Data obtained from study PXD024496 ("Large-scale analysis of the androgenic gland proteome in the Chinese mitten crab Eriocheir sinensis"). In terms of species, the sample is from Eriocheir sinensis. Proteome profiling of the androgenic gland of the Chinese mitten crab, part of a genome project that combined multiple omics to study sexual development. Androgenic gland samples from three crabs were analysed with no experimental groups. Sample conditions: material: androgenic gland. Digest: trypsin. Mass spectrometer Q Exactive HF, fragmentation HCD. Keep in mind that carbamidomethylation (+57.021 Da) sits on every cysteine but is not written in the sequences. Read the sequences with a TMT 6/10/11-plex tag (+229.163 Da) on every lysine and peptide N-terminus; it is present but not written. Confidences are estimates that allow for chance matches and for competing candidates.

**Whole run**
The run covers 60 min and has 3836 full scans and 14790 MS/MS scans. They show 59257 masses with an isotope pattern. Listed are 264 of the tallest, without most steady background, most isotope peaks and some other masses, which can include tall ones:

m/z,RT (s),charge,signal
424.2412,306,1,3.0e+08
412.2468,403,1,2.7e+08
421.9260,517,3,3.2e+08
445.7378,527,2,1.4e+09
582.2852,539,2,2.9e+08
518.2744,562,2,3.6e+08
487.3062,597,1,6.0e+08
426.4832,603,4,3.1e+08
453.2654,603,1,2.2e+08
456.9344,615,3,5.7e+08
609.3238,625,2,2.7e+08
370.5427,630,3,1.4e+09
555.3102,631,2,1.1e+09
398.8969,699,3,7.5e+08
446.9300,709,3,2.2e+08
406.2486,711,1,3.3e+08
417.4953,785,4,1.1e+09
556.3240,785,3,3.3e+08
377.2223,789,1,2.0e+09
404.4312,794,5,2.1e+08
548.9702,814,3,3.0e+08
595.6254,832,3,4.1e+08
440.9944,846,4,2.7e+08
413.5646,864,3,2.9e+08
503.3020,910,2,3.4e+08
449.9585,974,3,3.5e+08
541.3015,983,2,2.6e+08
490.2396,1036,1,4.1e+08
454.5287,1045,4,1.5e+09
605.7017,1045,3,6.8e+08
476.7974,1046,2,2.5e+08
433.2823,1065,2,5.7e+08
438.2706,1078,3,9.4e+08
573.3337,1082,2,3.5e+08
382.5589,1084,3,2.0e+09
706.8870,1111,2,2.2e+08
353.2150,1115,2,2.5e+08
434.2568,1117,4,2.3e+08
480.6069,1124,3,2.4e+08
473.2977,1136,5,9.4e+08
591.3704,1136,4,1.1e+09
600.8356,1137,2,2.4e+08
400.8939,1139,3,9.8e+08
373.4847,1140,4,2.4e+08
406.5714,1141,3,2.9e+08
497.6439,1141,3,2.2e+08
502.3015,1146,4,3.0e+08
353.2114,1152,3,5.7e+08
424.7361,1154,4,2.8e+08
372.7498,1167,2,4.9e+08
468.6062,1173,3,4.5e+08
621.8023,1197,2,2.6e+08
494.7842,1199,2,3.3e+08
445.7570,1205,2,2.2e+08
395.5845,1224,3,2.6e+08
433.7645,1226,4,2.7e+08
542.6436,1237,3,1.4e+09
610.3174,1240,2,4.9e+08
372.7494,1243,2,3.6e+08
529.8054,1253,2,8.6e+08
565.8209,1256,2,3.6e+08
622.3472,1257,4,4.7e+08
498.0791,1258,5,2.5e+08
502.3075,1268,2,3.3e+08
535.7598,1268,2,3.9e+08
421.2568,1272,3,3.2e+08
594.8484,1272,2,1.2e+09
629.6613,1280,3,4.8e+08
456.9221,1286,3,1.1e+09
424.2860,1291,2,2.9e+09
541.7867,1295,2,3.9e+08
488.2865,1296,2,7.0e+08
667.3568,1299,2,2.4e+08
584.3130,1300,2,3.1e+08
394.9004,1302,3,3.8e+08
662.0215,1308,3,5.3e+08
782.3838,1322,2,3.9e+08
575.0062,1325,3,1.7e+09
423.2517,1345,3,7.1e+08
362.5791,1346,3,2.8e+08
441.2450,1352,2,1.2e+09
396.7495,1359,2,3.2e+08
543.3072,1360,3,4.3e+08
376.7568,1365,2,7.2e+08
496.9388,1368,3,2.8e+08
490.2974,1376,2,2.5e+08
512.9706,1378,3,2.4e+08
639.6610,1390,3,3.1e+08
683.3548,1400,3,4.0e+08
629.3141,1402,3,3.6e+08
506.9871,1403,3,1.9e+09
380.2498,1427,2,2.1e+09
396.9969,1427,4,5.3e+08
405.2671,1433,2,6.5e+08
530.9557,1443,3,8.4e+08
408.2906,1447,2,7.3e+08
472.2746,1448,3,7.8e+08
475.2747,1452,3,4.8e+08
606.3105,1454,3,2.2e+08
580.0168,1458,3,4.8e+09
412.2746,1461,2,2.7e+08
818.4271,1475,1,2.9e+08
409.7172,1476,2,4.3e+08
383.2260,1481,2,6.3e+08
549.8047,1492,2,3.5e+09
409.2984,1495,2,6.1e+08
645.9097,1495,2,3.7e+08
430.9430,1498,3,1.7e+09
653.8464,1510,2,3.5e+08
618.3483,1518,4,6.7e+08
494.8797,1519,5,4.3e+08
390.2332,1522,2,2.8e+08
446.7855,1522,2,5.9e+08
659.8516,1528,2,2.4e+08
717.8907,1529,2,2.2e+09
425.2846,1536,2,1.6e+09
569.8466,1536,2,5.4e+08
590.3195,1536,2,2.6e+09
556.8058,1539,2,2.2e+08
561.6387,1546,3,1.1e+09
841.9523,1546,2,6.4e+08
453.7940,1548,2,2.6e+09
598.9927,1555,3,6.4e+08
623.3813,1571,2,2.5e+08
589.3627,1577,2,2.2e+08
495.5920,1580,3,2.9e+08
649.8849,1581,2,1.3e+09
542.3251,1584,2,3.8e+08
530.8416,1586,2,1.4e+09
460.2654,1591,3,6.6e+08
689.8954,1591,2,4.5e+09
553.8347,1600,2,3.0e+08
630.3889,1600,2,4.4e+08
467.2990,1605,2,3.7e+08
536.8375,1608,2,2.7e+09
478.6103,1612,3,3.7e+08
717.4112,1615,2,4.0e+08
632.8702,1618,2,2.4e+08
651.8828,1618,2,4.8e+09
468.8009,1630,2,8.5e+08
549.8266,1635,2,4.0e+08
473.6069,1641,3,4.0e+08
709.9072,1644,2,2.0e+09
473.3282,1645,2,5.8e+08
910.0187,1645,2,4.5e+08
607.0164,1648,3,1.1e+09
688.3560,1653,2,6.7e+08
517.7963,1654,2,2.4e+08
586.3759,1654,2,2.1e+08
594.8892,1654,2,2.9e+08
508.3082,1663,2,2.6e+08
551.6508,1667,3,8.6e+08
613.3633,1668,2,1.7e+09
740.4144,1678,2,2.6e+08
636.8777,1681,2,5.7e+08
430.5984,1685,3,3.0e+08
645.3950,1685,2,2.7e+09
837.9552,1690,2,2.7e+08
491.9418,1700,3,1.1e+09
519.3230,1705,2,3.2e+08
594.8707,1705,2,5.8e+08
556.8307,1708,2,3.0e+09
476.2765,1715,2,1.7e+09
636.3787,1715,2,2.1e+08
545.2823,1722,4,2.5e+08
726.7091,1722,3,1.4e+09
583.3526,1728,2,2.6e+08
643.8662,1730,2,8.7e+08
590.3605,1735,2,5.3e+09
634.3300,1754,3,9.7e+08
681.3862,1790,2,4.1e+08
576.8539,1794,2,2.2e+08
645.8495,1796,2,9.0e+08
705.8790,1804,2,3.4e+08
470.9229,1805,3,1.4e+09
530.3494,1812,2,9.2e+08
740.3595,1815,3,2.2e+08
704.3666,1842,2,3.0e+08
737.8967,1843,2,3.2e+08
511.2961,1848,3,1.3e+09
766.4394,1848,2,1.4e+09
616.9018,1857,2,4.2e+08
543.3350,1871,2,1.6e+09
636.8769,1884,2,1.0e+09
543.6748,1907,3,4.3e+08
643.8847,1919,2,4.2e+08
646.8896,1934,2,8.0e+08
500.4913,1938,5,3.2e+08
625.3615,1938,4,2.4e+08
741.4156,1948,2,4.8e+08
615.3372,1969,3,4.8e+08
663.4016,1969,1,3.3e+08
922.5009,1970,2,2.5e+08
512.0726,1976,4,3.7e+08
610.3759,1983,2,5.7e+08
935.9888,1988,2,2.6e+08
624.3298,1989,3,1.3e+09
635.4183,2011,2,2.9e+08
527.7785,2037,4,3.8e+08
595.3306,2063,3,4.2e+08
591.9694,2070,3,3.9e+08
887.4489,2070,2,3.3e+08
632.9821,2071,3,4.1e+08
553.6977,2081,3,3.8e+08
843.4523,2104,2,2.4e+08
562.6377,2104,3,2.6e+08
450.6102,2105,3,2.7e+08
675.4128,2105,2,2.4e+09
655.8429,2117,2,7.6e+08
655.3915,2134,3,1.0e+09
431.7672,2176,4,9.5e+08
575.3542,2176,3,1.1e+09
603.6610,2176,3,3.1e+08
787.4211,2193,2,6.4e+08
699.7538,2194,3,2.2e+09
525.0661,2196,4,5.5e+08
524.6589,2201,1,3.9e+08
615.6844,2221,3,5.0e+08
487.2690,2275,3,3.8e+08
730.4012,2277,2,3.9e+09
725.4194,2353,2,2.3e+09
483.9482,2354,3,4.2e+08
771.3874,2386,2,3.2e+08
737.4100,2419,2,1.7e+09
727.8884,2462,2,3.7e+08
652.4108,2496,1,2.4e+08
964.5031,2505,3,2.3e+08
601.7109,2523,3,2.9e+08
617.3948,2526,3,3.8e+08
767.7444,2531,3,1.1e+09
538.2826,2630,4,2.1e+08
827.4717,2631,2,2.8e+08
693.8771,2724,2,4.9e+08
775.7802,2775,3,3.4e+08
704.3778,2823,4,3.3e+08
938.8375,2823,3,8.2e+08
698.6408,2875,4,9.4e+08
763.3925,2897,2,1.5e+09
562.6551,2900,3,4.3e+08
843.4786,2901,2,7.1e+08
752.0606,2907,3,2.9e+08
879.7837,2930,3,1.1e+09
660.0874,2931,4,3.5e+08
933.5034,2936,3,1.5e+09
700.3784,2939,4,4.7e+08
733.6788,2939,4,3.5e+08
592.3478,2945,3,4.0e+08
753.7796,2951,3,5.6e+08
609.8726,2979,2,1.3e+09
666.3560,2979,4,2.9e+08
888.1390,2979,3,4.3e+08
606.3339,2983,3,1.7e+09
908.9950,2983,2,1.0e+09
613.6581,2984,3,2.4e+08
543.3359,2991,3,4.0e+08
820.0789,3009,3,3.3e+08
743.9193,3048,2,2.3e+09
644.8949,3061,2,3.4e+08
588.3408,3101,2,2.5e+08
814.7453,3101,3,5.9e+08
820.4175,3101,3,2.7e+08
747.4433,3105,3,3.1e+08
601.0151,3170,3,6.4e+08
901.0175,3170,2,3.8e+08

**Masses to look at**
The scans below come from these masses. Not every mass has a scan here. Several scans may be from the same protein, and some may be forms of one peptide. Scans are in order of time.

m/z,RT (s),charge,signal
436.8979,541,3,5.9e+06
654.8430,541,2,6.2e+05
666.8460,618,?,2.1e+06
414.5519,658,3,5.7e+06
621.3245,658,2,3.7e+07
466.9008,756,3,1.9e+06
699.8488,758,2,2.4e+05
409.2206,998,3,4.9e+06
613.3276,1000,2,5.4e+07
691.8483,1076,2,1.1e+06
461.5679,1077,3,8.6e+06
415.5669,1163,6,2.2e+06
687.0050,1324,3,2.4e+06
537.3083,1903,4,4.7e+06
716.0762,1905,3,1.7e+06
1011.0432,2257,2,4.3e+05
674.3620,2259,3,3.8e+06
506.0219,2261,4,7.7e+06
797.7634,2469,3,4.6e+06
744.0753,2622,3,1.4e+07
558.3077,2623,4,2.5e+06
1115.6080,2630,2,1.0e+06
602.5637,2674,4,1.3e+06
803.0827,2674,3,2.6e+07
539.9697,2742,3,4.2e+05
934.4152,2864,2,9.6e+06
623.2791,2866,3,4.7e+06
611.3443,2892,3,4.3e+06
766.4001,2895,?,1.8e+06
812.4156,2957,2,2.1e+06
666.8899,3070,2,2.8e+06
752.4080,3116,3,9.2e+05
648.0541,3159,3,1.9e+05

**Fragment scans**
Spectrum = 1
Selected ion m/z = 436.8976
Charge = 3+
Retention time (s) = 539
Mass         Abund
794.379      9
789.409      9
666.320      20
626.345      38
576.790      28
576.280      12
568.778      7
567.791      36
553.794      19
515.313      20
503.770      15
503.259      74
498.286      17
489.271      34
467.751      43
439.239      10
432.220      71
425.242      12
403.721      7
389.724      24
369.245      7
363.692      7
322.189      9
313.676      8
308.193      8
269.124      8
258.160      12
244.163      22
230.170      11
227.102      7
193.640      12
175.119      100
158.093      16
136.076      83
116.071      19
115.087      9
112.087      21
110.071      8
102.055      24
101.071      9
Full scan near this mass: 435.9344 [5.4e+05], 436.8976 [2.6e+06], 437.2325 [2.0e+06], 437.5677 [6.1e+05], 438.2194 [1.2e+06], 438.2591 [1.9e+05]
Proposed peptides:
1) TPSQSFQER (prob. 0.95)
Fragment ions: 175.12 y1; 432.22 y3; 102.06 imm(E); 112.09 imm(R-NH3); 666.32 y5; 158.09 y1-NH3; 230.17 cleaved tag; 794.38 y6; 101.07 imm(Q)

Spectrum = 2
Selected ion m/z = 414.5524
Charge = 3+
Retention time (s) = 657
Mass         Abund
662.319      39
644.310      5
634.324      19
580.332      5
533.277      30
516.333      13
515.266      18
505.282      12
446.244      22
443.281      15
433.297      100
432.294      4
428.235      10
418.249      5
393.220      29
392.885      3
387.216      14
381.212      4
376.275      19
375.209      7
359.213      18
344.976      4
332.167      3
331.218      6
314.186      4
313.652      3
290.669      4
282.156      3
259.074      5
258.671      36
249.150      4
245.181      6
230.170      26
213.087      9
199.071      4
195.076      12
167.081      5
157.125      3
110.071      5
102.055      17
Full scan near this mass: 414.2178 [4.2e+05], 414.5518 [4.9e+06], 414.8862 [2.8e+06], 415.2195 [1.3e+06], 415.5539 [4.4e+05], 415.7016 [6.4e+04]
Proposed peptides:
1) ESSEM[Oxidation]GK (prob. 0.99)
Fragment ions: 433.30 y2; 662.32 b4; 258.67 y3-CH4SO^2; 533.28 b3; 393.22 p-CH4SO^3; 230.17 cleaved tag; 446.24 b2; 376.28 y1; 634.32 a4; 515.27 b3-H2O; 359.21 b1; 102.06 imm(E); 516.33 y3-CH4SO; 505.28 a3; 428.24 b2-H2O; 331.22 a1; 644.31 b4-H2O; 580.33 y3; 418.25 a2; 290.67 y3^2; 282.16 y3-NH3^2

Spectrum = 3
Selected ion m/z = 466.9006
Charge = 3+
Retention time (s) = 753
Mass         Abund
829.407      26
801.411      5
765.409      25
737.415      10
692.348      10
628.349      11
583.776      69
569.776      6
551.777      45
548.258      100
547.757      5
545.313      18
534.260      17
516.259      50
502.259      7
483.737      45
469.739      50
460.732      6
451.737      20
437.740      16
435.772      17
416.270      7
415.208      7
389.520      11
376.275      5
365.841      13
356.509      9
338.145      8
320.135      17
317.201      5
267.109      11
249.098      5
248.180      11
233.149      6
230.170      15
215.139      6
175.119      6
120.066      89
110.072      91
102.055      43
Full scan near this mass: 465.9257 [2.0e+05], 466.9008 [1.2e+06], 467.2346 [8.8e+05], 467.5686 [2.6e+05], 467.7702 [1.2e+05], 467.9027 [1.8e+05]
Proposed peptides:
1) SVEM[Oxidation]HHEALT (prob. 0.99)
Fragment ions: 548.26 b7^2; 110.07 imm(H); 120.07 y1; 583.78 b8^2; 483.74 b6^2; 102.06 y1-H2O; 829.41 b5; 765.41 b5-CH4SO; 545.31 b3; 320.14 internal-HEA-H2O; 230.17 cleaved tag; 628.35 b4-CH4SO; 267.11 internal-HE; 692.35 b4; 338.15 internal-HEA; 416.27 b2; 415.21 b5^2; 215.14 y2-H2O; 233.15 y2; 249.10 internal-HE-H2O; 801.41 a5; 317.20 b1

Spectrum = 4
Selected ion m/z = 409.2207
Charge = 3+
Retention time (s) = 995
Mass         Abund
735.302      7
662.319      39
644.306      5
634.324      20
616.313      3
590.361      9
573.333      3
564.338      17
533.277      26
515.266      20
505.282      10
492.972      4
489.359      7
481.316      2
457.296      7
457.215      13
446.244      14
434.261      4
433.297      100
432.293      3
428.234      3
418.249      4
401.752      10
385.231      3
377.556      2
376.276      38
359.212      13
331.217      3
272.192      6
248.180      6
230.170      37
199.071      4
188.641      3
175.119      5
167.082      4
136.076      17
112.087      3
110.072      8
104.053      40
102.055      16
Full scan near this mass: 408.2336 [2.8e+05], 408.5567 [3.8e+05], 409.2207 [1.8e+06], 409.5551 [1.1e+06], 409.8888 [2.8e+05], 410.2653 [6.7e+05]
Against scan 2, this peptide measures about 16.00 Da lighter. Recurring here: scan 2's b1, b2, b3, b4, y1 and y2. Shifted by that mass: that scan's y3 to 564.34.
Proposed peptides:
1) ESSEMGK (prob. 0.98)
Fragment ions: 433.30 y2; 104.05 imm(M); 662.32 b4; 376.28 y1; 230.17 cleaved tag; 533.28 b3; 634.32 a4; 515.27 b3-H2O; 564.34 y3; 102.06 imm(E); 446.24 b2; 359.21 b1; 505.28 a3; 644.31 b4-H2O; 418.25 a2; 188.64 y1^2; 428.23 b2-H2O; 331.22 a1

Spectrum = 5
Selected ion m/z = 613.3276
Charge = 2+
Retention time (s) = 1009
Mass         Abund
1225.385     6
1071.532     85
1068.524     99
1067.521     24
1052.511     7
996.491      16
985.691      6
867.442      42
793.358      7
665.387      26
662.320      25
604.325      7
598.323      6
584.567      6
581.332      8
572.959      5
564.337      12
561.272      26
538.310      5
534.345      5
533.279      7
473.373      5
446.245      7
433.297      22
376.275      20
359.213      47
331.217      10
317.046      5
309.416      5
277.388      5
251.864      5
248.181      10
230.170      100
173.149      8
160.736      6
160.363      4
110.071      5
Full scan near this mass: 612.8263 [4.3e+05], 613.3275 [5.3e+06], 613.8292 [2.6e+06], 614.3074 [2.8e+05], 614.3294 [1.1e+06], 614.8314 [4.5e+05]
Same neutral mass as scan 4, in a different charge state and at about the same time. Shared peaks include scan 4's b1, b2, b3, b4, y1, y2 and y3.
Proposed peptides:
1) ESSEMGK (prob. 0.98)
Fragment ions: 230.17 cleaved tag; 359.21 b1; 867.44 y6; 662.32 b4; 433.30 y2; 376.28 y1; 564.34 y3; 331.22 a1; 793.36 b5; 446.25 b2; 533.28 b3; 604.33 p-H2O^2

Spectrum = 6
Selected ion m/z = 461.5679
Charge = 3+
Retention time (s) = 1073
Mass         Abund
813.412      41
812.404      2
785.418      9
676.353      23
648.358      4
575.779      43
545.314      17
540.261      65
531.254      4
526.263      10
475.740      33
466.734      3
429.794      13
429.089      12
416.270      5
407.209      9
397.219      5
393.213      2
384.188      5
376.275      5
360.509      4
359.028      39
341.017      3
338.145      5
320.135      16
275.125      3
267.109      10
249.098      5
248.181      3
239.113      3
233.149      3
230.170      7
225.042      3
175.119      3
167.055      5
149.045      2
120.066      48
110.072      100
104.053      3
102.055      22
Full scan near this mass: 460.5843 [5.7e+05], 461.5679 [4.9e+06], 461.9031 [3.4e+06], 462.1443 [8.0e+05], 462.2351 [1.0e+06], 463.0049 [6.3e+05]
Against scan 3, the neutral mass is about 16.00 Da lighter. The peaks in common include scan 3's b2, b3, y1 and y2. Moved by the same mass, divided by the ion's charge: that scan's b4 to 676.35, b5 to 813.41, b5^2 to 407.21, b6^2 to 475.74, b7^2 to 540.26.
Proposed peptides:
1) SVEMHHEALT (prob. 0.99)
Fragment ions: 110.07 imm(H); 540.26 b7^2; 120.07 y1; 575.78 b8^2; 813.41 b5; 475.74 b6^2; 676.35 b4; 102.06 y1-H2O; 545.31 b3; 320.14 internal-HEA-H2O; 267.11 internal-HE; 785.42 a5; 407.21 b5^2; 230.17 cleaved tag; 338.15 internal-HEA; 416.27 b2; 249.10 internal-HE-H2O; 531.25 b7-H2O^2; 648.36 a4; 466.73 b6-H2O^2; 104.05 imm(M); 239.11 internal-HE-CO; 233.15 y2; 275.13 internal-HH

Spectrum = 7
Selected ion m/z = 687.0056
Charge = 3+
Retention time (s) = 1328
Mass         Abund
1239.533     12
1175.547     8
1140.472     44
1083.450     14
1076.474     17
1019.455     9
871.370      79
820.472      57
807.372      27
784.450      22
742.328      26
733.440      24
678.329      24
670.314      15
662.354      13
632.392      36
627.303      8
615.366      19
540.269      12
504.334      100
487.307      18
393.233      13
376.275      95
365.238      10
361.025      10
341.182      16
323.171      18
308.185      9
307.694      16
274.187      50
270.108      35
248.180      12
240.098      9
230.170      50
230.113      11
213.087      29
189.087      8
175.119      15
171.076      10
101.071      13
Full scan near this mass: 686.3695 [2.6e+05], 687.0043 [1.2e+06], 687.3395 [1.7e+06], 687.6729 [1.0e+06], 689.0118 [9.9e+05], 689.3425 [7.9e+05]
Proposed peptides:
1) YM[Oxidation]SDEPDGVSTQQK (prob. 0.99)
Fragment ions: 504.33 y2; 376.28 y1; 871.37 b5; 820.47 y5; 230.17 cleaved tag; 1140.47 b8; 632.39 y3; 270.11 internal-PDG; 213.09 internal-PD; 807.37 b5-CH4SO; 742.33 b4; 733.44 y4; 678.33 b4-CH4SO; 615.37 y3-NH3; 487.31 y2-NH3; 1076.47 b8-CH4SO; 1083.45 b7; 101.07 imm(Q); 393.23 b1; 540.27 b2; 1239.53 b9; 230.11 internal-TQ; 171.08 internal-ST-H2O; 365.24 a1; 1019.46 b7-CH4SO; 308.19 y3-NH3^2; 1175.55 b9-CH4SO; 189.09 internal-ST; 627.30 b3

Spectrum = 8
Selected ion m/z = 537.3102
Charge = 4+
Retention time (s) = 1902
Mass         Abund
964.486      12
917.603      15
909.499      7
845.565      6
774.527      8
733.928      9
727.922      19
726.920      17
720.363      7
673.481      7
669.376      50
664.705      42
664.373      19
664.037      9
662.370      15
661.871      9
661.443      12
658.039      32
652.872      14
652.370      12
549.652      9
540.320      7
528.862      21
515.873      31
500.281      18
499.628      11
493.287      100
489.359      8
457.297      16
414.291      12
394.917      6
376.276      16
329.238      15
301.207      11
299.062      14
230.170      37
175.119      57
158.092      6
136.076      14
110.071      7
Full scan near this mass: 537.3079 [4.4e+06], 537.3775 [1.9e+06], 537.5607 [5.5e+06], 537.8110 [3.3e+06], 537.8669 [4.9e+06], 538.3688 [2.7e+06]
Proposed peptides:
1) VQPDKRPFGYPLDR (prob. 0.99)
Fragment ions: 493.29 y10^3; 175.12 y1; 669.38 b4; 230.17 cleaved tag; 658.04 b13^3; 500.28 y4; 457.30 b2; 329.24 b1; 136.08 imm(Y); 964.49 y8; 549.65 b10^3; 733.93 b9-NH3^2; 909.50 y13^2; 720.36 y6; 394.92 b6^3; 158.09 y1-NH3

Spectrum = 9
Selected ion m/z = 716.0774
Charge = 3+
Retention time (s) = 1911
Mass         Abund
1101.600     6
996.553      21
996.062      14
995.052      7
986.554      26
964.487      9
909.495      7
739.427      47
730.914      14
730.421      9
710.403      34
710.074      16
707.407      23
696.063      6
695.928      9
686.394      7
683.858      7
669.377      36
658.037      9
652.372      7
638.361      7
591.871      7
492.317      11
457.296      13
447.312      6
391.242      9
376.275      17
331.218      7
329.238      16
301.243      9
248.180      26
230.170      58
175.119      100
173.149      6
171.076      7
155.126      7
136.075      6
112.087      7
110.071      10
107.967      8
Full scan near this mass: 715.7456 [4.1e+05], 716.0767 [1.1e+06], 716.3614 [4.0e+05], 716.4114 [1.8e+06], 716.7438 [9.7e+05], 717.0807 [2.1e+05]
The same neutral mass as scan 8, in a different charge state and at about the same time. The peaks in common include scan 8's b1, b2, b4, y1, y8 and y13^2.
Proposed peptides:
1) VQPDKRPFGYPLDR (prob. 0.70)
2) something unlisted (prob. 0.30)
Fragment ions: 175.12 y1; 230.17 cleaved tag; 739.43 y10^2; 669.38 b4; 710.40 p-NH3^3; 986.55 b13^2; 710.07 p-H2O^3; 329.24 b1; 730.91 y10-NH3^2; 457.30 b2; 964.49 y8; 301.24 a1; 730.42 y10-H2O^2; 112.09 imm(R-NH3); 591.87 b6^2; 909.50 y13^2; 136.08 imm(Y)

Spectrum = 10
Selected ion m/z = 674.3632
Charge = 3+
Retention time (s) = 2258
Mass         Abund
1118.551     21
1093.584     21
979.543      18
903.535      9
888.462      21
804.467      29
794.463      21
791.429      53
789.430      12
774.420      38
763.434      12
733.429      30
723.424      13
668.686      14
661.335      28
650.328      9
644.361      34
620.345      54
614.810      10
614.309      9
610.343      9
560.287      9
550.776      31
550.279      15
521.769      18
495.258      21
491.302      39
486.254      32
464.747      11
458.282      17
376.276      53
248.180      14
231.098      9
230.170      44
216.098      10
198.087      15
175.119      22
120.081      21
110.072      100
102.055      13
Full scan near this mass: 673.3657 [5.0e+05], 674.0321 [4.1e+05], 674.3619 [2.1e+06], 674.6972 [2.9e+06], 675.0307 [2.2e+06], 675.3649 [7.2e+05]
Proposed peptides:
1) TDNTLNTEVALEDK (prob. 0.99)
Fragment ions: 620.35 y3; 376.28 y1; 230.17 cleaved tag; 491.30 y2; 774.42 b5; 733.43 y4; 804.47 y5; 661.34 b4; 1118.55 b8; 888.46 b6; 668.69 p-NH3^3; 102.06 imm(E); 560.29 b3; 903.54 y6

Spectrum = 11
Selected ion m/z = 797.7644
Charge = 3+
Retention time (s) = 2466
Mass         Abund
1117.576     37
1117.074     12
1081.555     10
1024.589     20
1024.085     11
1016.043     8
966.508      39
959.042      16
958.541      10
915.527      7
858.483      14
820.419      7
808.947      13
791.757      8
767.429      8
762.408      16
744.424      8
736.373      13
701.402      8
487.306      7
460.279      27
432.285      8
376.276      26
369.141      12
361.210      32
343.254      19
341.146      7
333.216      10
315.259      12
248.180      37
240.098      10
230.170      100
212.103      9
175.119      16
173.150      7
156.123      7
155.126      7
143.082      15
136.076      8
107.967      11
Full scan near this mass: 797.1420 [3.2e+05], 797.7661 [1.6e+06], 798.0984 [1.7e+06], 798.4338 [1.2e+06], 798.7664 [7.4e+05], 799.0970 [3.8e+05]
Proposed peptides:
1) MVPSKPMCVETFQK plus a sodium ion in place of a proton (+21.982 Da), site not determined (prob. 0.40)
2) something unlisted (prob. 0.60)
Fragment ions: 230.17 cleaved tag; 966.51 y12^2; 361.21 b1; 460.28 b2; 376.28 y1; 333.22 a1; 1016.04 y13^2; 432.29 a2; 791.76 p-H2O^3; 820.42 b10^2; 487.31 y2-NH3

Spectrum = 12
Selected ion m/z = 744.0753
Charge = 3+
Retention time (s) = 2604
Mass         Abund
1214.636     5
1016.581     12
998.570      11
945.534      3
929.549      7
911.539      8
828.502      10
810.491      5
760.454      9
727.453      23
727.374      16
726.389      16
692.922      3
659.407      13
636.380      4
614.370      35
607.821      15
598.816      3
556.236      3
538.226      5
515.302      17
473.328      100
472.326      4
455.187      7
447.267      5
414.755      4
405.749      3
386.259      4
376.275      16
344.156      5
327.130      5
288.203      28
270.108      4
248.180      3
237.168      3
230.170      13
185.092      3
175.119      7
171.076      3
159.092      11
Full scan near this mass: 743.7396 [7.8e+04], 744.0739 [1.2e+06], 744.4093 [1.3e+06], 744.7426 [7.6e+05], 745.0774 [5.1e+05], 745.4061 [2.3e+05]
Proposed peptides:
1) GVEVITTSPGN[Deamidated]GQTWPK (prob. 0.95)
Fragment ions: 473.33 y2; 614.37 b4; 727.45 b5; 515.30 b3; 376.28 y1; 607.82 y9^2; 230.17 cleaved tag; 659.41 y3; 1016.58 b8; 159.09 imm(W); 998.57 b8-H2O; 828.50 b6; 760.45 y4; 911.54 b7-H2O; 455.19 internal-PGN[Deamidated]GQ; 929.55 b7; 1214.64 y9; 810.49 b6-H2O; 327.13 internal-PGN[Deamidated]G; 386.26 b2; 270.11 internal-PGN[Deamidated]; 598.82 y9-H2O^2; 185.09 internal-SP; 945.53 y6; 237.17 y2^2; 556.24 internal-PGN[Deamidated]GQT

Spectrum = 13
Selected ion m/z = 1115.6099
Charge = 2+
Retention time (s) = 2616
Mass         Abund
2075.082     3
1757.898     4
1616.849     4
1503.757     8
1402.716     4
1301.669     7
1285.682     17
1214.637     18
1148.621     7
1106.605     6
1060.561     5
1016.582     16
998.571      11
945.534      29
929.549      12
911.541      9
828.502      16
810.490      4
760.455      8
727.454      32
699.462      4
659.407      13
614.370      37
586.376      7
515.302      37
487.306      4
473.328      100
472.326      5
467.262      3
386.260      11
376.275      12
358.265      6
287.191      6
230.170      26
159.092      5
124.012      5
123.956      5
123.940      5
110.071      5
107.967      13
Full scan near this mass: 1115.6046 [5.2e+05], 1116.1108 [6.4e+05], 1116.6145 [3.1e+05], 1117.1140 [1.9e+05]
Same neutral mass as scan 12, at another charge and at about the same time. The peaks in common include scan 12's b7, b8, y1, y2, y3, y4, y6 and y9.
Proposed peptides:
1) GVEVITTSPGN[Deamidated]GQTWPK (prob. 0.99)
Fragment ions: 473.33 y2; 515.30 b3; 614.37 b4; 727.45 b5; 945.53 y6; 230.17 cleaved tag; 1214.64 y9; 1285.68 b11; 1016.58 b8; 828.50 b6; 659.41 y3; 376.28 y1; 929.55 b7; 386.26 b2; 998.57 b8-H2O; 911.54 b7-H2O; 760.46 y4; 1503.76 y12; 1301.67 y10; 586.38 a4; 287.19 b1; 358.27 a2; 1106.61 p-H2O^2; 159.09 imm(W); 1060.56 y7; 810.49 b6-H2O; 1616.85 y13; 699.46 a5; 1402.72 y11; 487.31 a3; 1757.90 b15

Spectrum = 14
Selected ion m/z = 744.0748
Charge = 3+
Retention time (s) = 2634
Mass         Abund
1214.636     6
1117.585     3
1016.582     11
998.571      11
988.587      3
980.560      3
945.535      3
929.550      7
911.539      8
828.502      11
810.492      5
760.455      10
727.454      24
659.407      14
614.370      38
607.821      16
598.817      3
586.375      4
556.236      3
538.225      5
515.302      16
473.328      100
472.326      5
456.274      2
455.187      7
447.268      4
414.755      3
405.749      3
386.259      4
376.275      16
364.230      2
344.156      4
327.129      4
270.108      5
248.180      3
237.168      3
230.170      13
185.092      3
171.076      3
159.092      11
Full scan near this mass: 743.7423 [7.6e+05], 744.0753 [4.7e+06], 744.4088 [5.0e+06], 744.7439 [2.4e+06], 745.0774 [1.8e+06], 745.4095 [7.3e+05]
The same precursor as scan 12. Recurring here: that scan's y1, y2, y2^2, y3, y4, y6, y9 and y9^2.
Proposed peptides:
1) GVEVITTSPGN[Deamidated]GQTWPK (prob. 0.95)
Fragment ions: 473.33 y2; 614.37 b4; 727.45 b5; 376.28 y1; 607.82 y9^2; 515.30 b3; 659.41 y3; 230.17 cleaved tag; 159.09 imm(W); 828.50 b6; 998.57 b8-H2O; 1016.58 b8; 760.46 y4; 911.54 b7-H2O; 455.19 internal-PGN[Deamidated]GQ; 929.55 b7; 1214.64 y9; 810.49 b6-H2O; 270.11 internal-PGN[Deamidated]; 327.13 internal-PGN[Deamidated]G; 386.26 b2; 586.38 a4; 185.09 internal-SP; 598.82 y9-H2O^2; 237.17 y2^2; 945.54 y6; 556.24 internal-PGN[Deamidated]GQT; 988.59 a8; 1117.59 y8

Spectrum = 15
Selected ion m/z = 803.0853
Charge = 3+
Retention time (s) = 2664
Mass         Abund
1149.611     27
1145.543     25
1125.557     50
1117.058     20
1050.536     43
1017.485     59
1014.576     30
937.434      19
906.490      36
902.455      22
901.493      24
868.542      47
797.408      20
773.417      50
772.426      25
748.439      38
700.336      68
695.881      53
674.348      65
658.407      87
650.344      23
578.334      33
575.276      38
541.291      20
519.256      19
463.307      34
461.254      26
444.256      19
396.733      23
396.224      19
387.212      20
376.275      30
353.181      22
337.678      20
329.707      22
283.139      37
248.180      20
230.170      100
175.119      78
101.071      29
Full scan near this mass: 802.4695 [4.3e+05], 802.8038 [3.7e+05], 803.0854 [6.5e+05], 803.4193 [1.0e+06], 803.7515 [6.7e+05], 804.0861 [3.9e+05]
Proposed peptides:
1) GCQVVEDQLVEEMKER (prob. 0.99)
Fragment ions: 230.17 cleaved tag; 175.12 y1; 674.35 b4; 1017.49 b7; 695.88 y9^2; 773.42 b5; 1050.54 y6; 575.28 b3; 101.07 imm(Q); 1149.61 y7; 461.25 y5^2; 1145.54 b8; 396.73 y4^2; 902.46 b6; 1117.06 b15^2; 797.41 p-NH3^3

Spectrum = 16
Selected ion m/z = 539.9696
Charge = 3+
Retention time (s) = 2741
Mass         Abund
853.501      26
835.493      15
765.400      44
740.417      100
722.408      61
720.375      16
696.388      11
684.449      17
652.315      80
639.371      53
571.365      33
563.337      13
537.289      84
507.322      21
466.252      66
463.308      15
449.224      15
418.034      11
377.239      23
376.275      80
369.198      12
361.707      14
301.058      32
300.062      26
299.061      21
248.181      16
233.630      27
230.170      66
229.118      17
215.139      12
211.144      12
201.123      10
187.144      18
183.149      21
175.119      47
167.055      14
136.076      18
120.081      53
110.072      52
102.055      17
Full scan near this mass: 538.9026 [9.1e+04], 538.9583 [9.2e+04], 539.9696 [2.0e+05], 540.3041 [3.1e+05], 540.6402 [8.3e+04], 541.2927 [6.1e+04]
Proposed peptides:
1) FYVTIIDAPGHR (prob. 0.99)
Fragment ions: 740.42 b4; 537.29 y5; 652.32 y6; 466.25 y4; 230.17 cleaved tag; 639.37 b3; 120.08 imm(F); 110.07 imm(H); 175.12 y1; 765.40 y7; 233.63 y4^2; 853.50 b5; 377.24 b1; 187.14 internal-TI-CO; 136.08 imm(Y); 229.12 internal-ID; 835.49 b5-H2O; 449.22 y4-NH3; 215.14 internal-TI; 369.20 y3; 201.12 internal-VT

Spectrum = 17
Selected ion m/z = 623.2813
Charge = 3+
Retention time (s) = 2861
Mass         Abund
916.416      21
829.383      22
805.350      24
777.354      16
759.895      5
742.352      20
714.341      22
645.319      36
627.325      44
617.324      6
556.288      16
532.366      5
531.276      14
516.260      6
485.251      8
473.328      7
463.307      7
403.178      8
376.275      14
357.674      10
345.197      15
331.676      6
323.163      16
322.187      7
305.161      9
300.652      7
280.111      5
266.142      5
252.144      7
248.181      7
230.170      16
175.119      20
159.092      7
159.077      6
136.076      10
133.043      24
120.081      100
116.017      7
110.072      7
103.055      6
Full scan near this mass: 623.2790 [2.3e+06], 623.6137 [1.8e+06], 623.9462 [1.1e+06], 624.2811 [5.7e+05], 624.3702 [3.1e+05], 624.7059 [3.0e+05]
Proposed peptides:
1) DWNCFSSN[Deamidated]AAYFR (prob. 0.99)
Fragment ions: 120.08 imm(F); 627.33 y5; 645.32 b3; 133.04 imm(C(cam)); 805.35 b4; 829.38 y7; 916.42 y8; 742.35 y6; 175.12 y1; 556.29 y4; 230.17 cleaved tag; 777.35 a4; 345.20 b1; 531.28 b2; 136.08 imm(Y); 305.16 y2-NH3; 485.25 y3; 159.09 imm(W); 322.19 y2; 617.32 a3

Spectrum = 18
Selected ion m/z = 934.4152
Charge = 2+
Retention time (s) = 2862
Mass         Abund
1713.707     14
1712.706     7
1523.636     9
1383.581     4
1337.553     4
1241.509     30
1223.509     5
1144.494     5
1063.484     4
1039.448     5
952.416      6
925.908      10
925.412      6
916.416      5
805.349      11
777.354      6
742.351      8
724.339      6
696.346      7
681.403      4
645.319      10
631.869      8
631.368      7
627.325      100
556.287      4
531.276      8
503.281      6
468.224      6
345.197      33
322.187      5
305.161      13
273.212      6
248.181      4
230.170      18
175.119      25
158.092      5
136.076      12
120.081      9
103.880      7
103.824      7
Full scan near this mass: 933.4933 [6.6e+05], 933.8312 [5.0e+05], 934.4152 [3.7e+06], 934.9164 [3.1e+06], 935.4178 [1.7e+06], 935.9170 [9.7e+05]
The same neutral mass as scan 17, in a different charge state and at about the same time. Shared peaks include that scan's b3, b4, y1, y2, y4, y5, y6 and y8.
Proposed peptides:
1) DWNCFSSN[Deamidated]AAYFR (prob. 0.99)
Fragment ions: 627.33 y5; 345.20 b1; 1241.51 b8; 175.12 y1; 230.17 cleaved tag; 305.16 y2-NH3; 136.08 imm(Y); 805.35 b4; 925.91 p-NH3^2; 645.32 b3; 120.08 imm(F); 1523.64 y12; 531.28 b2; 742.35 y6; 952.42 b5; 503.28 a2; 925.41 p-H2O^2; 777.35 a4; 468.22 y3-NH3; 158.09 y1-NH3; 1223.51 y10; 1039.45 b6; 322.19 y2; 916.42 y8; 1337.55 y11; 1383.58 b10; 1063.48 y9; 556.29 y4

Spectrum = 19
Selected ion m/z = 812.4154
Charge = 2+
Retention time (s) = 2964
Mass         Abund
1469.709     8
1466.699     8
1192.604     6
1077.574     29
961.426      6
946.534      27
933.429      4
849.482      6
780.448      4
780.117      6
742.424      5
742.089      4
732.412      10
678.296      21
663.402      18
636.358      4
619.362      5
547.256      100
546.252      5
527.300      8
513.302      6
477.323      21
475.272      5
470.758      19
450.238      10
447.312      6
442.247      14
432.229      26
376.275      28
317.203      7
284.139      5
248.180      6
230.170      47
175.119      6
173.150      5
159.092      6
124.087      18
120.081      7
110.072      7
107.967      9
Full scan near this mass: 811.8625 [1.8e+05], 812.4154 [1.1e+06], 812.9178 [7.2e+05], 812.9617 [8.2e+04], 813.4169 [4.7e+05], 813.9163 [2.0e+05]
Proposed peptides:
1) SDN[Deamidated]MPWWTK (prob. 0.99)
Fragment ions: 547.26 b3; 230.17 cleaved tag; 1077.57 y6; 376.28 y1; 946.53 y5; 432.23 b2; 477.32 y2; 678.30 b4; 663.40 y3; 317.20 b1; 849.48 y4; 1192.60 y7; 159.09 imm(W); 961.43 b6; 284.14 internal-PW; 933.43 a6

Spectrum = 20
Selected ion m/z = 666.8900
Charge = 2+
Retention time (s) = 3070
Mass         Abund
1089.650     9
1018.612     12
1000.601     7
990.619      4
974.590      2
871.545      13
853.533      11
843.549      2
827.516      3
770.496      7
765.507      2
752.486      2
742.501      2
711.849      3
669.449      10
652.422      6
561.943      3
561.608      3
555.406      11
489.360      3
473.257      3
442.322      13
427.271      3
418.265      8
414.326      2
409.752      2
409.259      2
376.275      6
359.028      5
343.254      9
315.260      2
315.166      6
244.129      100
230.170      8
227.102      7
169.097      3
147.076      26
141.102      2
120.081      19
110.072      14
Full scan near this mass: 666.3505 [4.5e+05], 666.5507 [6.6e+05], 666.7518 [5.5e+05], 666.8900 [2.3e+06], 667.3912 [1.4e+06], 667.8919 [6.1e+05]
Proposed peptides:
1) LVLNTTFAPQ (prob. 0.99)
Fragment ions: 244.13 y2; 147.08 y1; 120.08 imm(F); 871.55 b6; 442.32 b2; 1018.61 b7; 853.53 b6-H2O; 555.41 b3; 669.45 b4; 1089.65 b8; 343.25 b1; 230.17 cleaved tag; 1000.60 b7-H2O; 770.50 b5; 227.10 y2-NH3; 315.17 y3; 652.42 b4-NH3; 990.62 a7; 169.10 internal-AP; 141.10 internal-AP-CO; 752.49 b5-H2O; 315.26 a1; 843.55 a6; 742.50 a5; 414.33 a2

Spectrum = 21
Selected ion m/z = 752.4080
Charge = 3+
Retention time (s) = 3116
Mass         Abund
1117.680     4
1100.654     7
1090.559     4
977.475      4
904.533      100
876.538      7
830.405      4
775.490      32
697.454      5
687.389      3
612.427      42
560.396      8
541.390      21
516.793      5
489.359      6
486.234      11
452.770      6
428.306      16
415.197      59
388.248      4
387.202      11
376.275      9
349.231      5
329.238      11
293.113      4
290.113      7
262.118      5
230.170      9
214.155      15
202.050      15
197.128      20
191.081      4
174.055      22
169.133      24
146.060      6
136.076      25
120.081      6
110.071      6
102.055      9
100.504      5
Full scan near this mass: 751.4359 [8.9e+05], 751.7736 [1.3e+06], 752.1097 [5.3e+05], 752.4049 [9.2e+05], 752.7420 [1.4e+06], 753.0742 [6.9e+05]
Proposed peptides:
1) VNEEEFLYAAYHAIK (prob. 0.99)
Fragment ions: 136.08 imm(Y); 329.24 b1; 230.17 cleaved tag; 102.06 imm(E); 376.28 y1; 560.40 y3; 110.07 imm(H); 489.36 y2; 120.08 imm(F); 697.45 y4; 349.23 y4^2; 1090.56 b7; 977.48 b6; 830.41 b5

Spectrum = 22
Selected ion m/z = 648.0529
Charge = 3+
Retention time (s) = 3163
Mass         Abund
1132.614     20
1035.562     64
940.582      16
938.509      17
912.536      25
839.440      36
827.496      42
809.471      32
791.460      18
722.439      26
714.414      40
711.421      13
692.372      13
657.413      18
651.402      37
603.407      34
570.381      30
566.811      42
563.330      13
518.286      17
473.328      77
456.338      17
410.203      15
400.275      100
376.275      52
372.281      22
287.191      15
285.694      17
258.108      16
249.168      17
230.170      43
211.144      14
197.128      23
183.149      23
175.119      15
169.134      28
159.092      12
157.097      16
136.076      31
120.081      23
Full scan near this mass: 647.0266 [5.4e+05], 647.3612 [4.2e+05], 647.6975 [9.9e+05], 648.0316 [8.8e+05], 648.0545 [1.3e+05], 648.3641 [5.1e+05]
Proposed peptides:
1) LIFPPDYPLSPPK (prob. 0.90)
Fragment ions: 473.33 y2; 376.28 y1; 230.17 cleaved tag; 603.41 b3; 136.08 imm(Y); 570.38 y3; 912.54 b6; 120.08 imm(F); 657.41 y4; 285.69 y3^2; 456.34 b2

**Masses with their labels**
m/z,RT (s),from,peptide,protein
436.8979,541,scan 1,TPSQSFQER,glutamate dehydrogenase [NAD(P)(+)] (G3M5H4)
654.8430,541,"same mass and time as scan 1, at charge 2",TPSQSFQER,glutamate dehydrogenase [NAD(P)(+)] (G3M5H4)
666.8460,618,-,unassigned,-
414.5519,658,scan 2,ESSEM[Oxidation]GK,Elongation factor 1-alpha (A0A2D1N515)
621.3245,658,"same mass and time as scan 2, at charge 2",ESSEM[Oxidation]GK,Elongation factor 1-alpha (A0A2D1N515)
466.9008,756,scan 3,SVEM[Oxidation]HHEALT,Elongation factor 1-alpha (A0A2D1N515)
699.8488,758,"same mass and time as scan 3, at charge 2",SVEM[Oxidation]HHEALT,Elongation factor 1-alpha (A0A2D1N515)
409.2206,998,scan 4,ESSEMGK,Elongation factor 1-alpha (A0A2D1N515)
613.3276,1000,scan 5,ESSEMGK,Elongation factor 1-alpha (A0A2D1N515)
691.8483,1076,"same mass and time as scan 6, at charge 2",SVEMHHEALT,Elongation factor 1-alpha (A0A2D1N515)
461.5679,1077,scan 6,SVEMHHEALT,Elongation factor 1-alpha (A0A2D1N515)
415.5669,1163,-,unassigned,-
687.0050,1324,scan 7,YM[Oxidation]SDEPDGVSTQQK,Cryptocyanin (A0A0A6ZD98)
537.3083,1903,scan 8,VQPDKRPFGYPLDR,Cryptocyanin (A0A0A6ZD98)
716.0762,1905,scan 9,VQPDKRPFGYPLDR (uncertain),"Cryptocyanin (A0A0A6ZD98), if the peptide is right"
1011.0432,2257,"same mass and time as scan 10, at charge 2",TDNTLNTEVALEDK,Voltage-dependent anion-selective channel (D9IG67)
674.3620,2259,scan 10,TDNTLNTEVALEDK,Voltage-dependent anion-selective channel (D9IG67)
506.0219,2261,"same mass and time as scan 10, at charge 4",TDNTLNTEVALEDK,Voltage-dependent anion-selective channel (D9IG67)
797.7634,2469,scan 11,MVPSKPMCVETFQK with a sodium ion in place of a proton (+21.982 Da) (unlocalised) (only a guess),"Elongation factor 1-alpha (A0A2D1N515), if the peptide is right"
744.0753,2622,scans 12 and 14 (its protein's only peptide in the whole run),GVEVITTSPGN[Deamidated]GQTWPK,peptidylprolyl isomerase (A0AAU7EA32) (rests on one peptide)
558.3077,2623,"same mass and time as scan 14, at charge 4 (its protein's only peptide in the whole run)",GVEVITTSPGN[Deamidated]GQTWPK,peptidylprolyl isomerase (A0AAU7EA32) (rests on one peptide)
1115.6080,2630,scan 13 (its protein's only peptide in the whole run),GVEVITTSPGN[Deamidated]GQTWPK,peptidylprolyl isomerase (A0AAU7EA32) (rests on one peptide)
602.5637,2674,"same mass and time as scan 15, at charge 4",GCQVVEDQLVEEMKER,glutamate dehydrogenase [NAD(P)(+)] (G3M5H4)
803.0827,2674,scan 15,GCQVVEDQLVEEMKER,glutamate dehydrogenase [NAD(P)(+)] (G3M5H4)
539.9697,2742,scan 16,FYVTIIDAPGHR,Elongation factor 1-alpha (A0A2D1N515)
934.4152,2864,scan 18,DWNCFSSN[Deamidated]AAYFR,Cryptocyanin (A0A0A6ZD98)
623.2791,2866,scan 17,DWNCFSSN[Deamidated]AAYFR,Cryptocyanin (A0A0A6ZD98)
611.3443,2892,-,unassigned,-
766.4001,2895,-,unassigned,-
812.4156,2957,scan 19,SDN[Deamidated]MPWWTK,Elongation factor 1-alpha (A0A2D1N515)
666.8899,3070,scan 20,LVLNTTFAPQ,Voltage-dependent anion-selective channel (D9IG67)
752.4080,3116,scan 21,VNEEEFLYAAYHAIK,Cryptocyanin (A0A0A6ZD98)
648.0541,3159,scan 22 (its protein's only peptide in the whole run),LIFPPDYPLSPPK,Ubiquitin-conjugating enzyme E2 G2 (I6LKW6) (rests on one peptide)

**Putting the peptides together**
- Scans 1 and 15: 2 peptides of glutamate dehydrogenase [NAD(P)(+)] (G3M5H4, Eriocheir sinensis). These scans cover residues 82-97 and 494-502 of its 564 residues.
- Scans 2, 3, 4, 5, 6, 16 and 19: 4 peptides of Elongation factor 1-alpha (A0A2D1N515, Eriocheir sinensis). These scans cover residues 45-51, 85-96, 205-213 and 291-300 of its 461 residues. Scan 11 may belong here too.
- Scans 7, 8, 17, 18 and 21: 4 peptides of Cryptocyanin (A0A0A6ZD98, Eriocheir sinensis). These scans cover residues 21-34, 119-131, 134-148 and 632-645 of its 678 residues. Scan 9 may belong here too.
- Scans 10 and 20: 2 peptides of Voltage-dependent anion-selective channel (D9IG67, Eriocheir sinensis). These scans cover residues 76-89 and 96-105 of its 282 residues.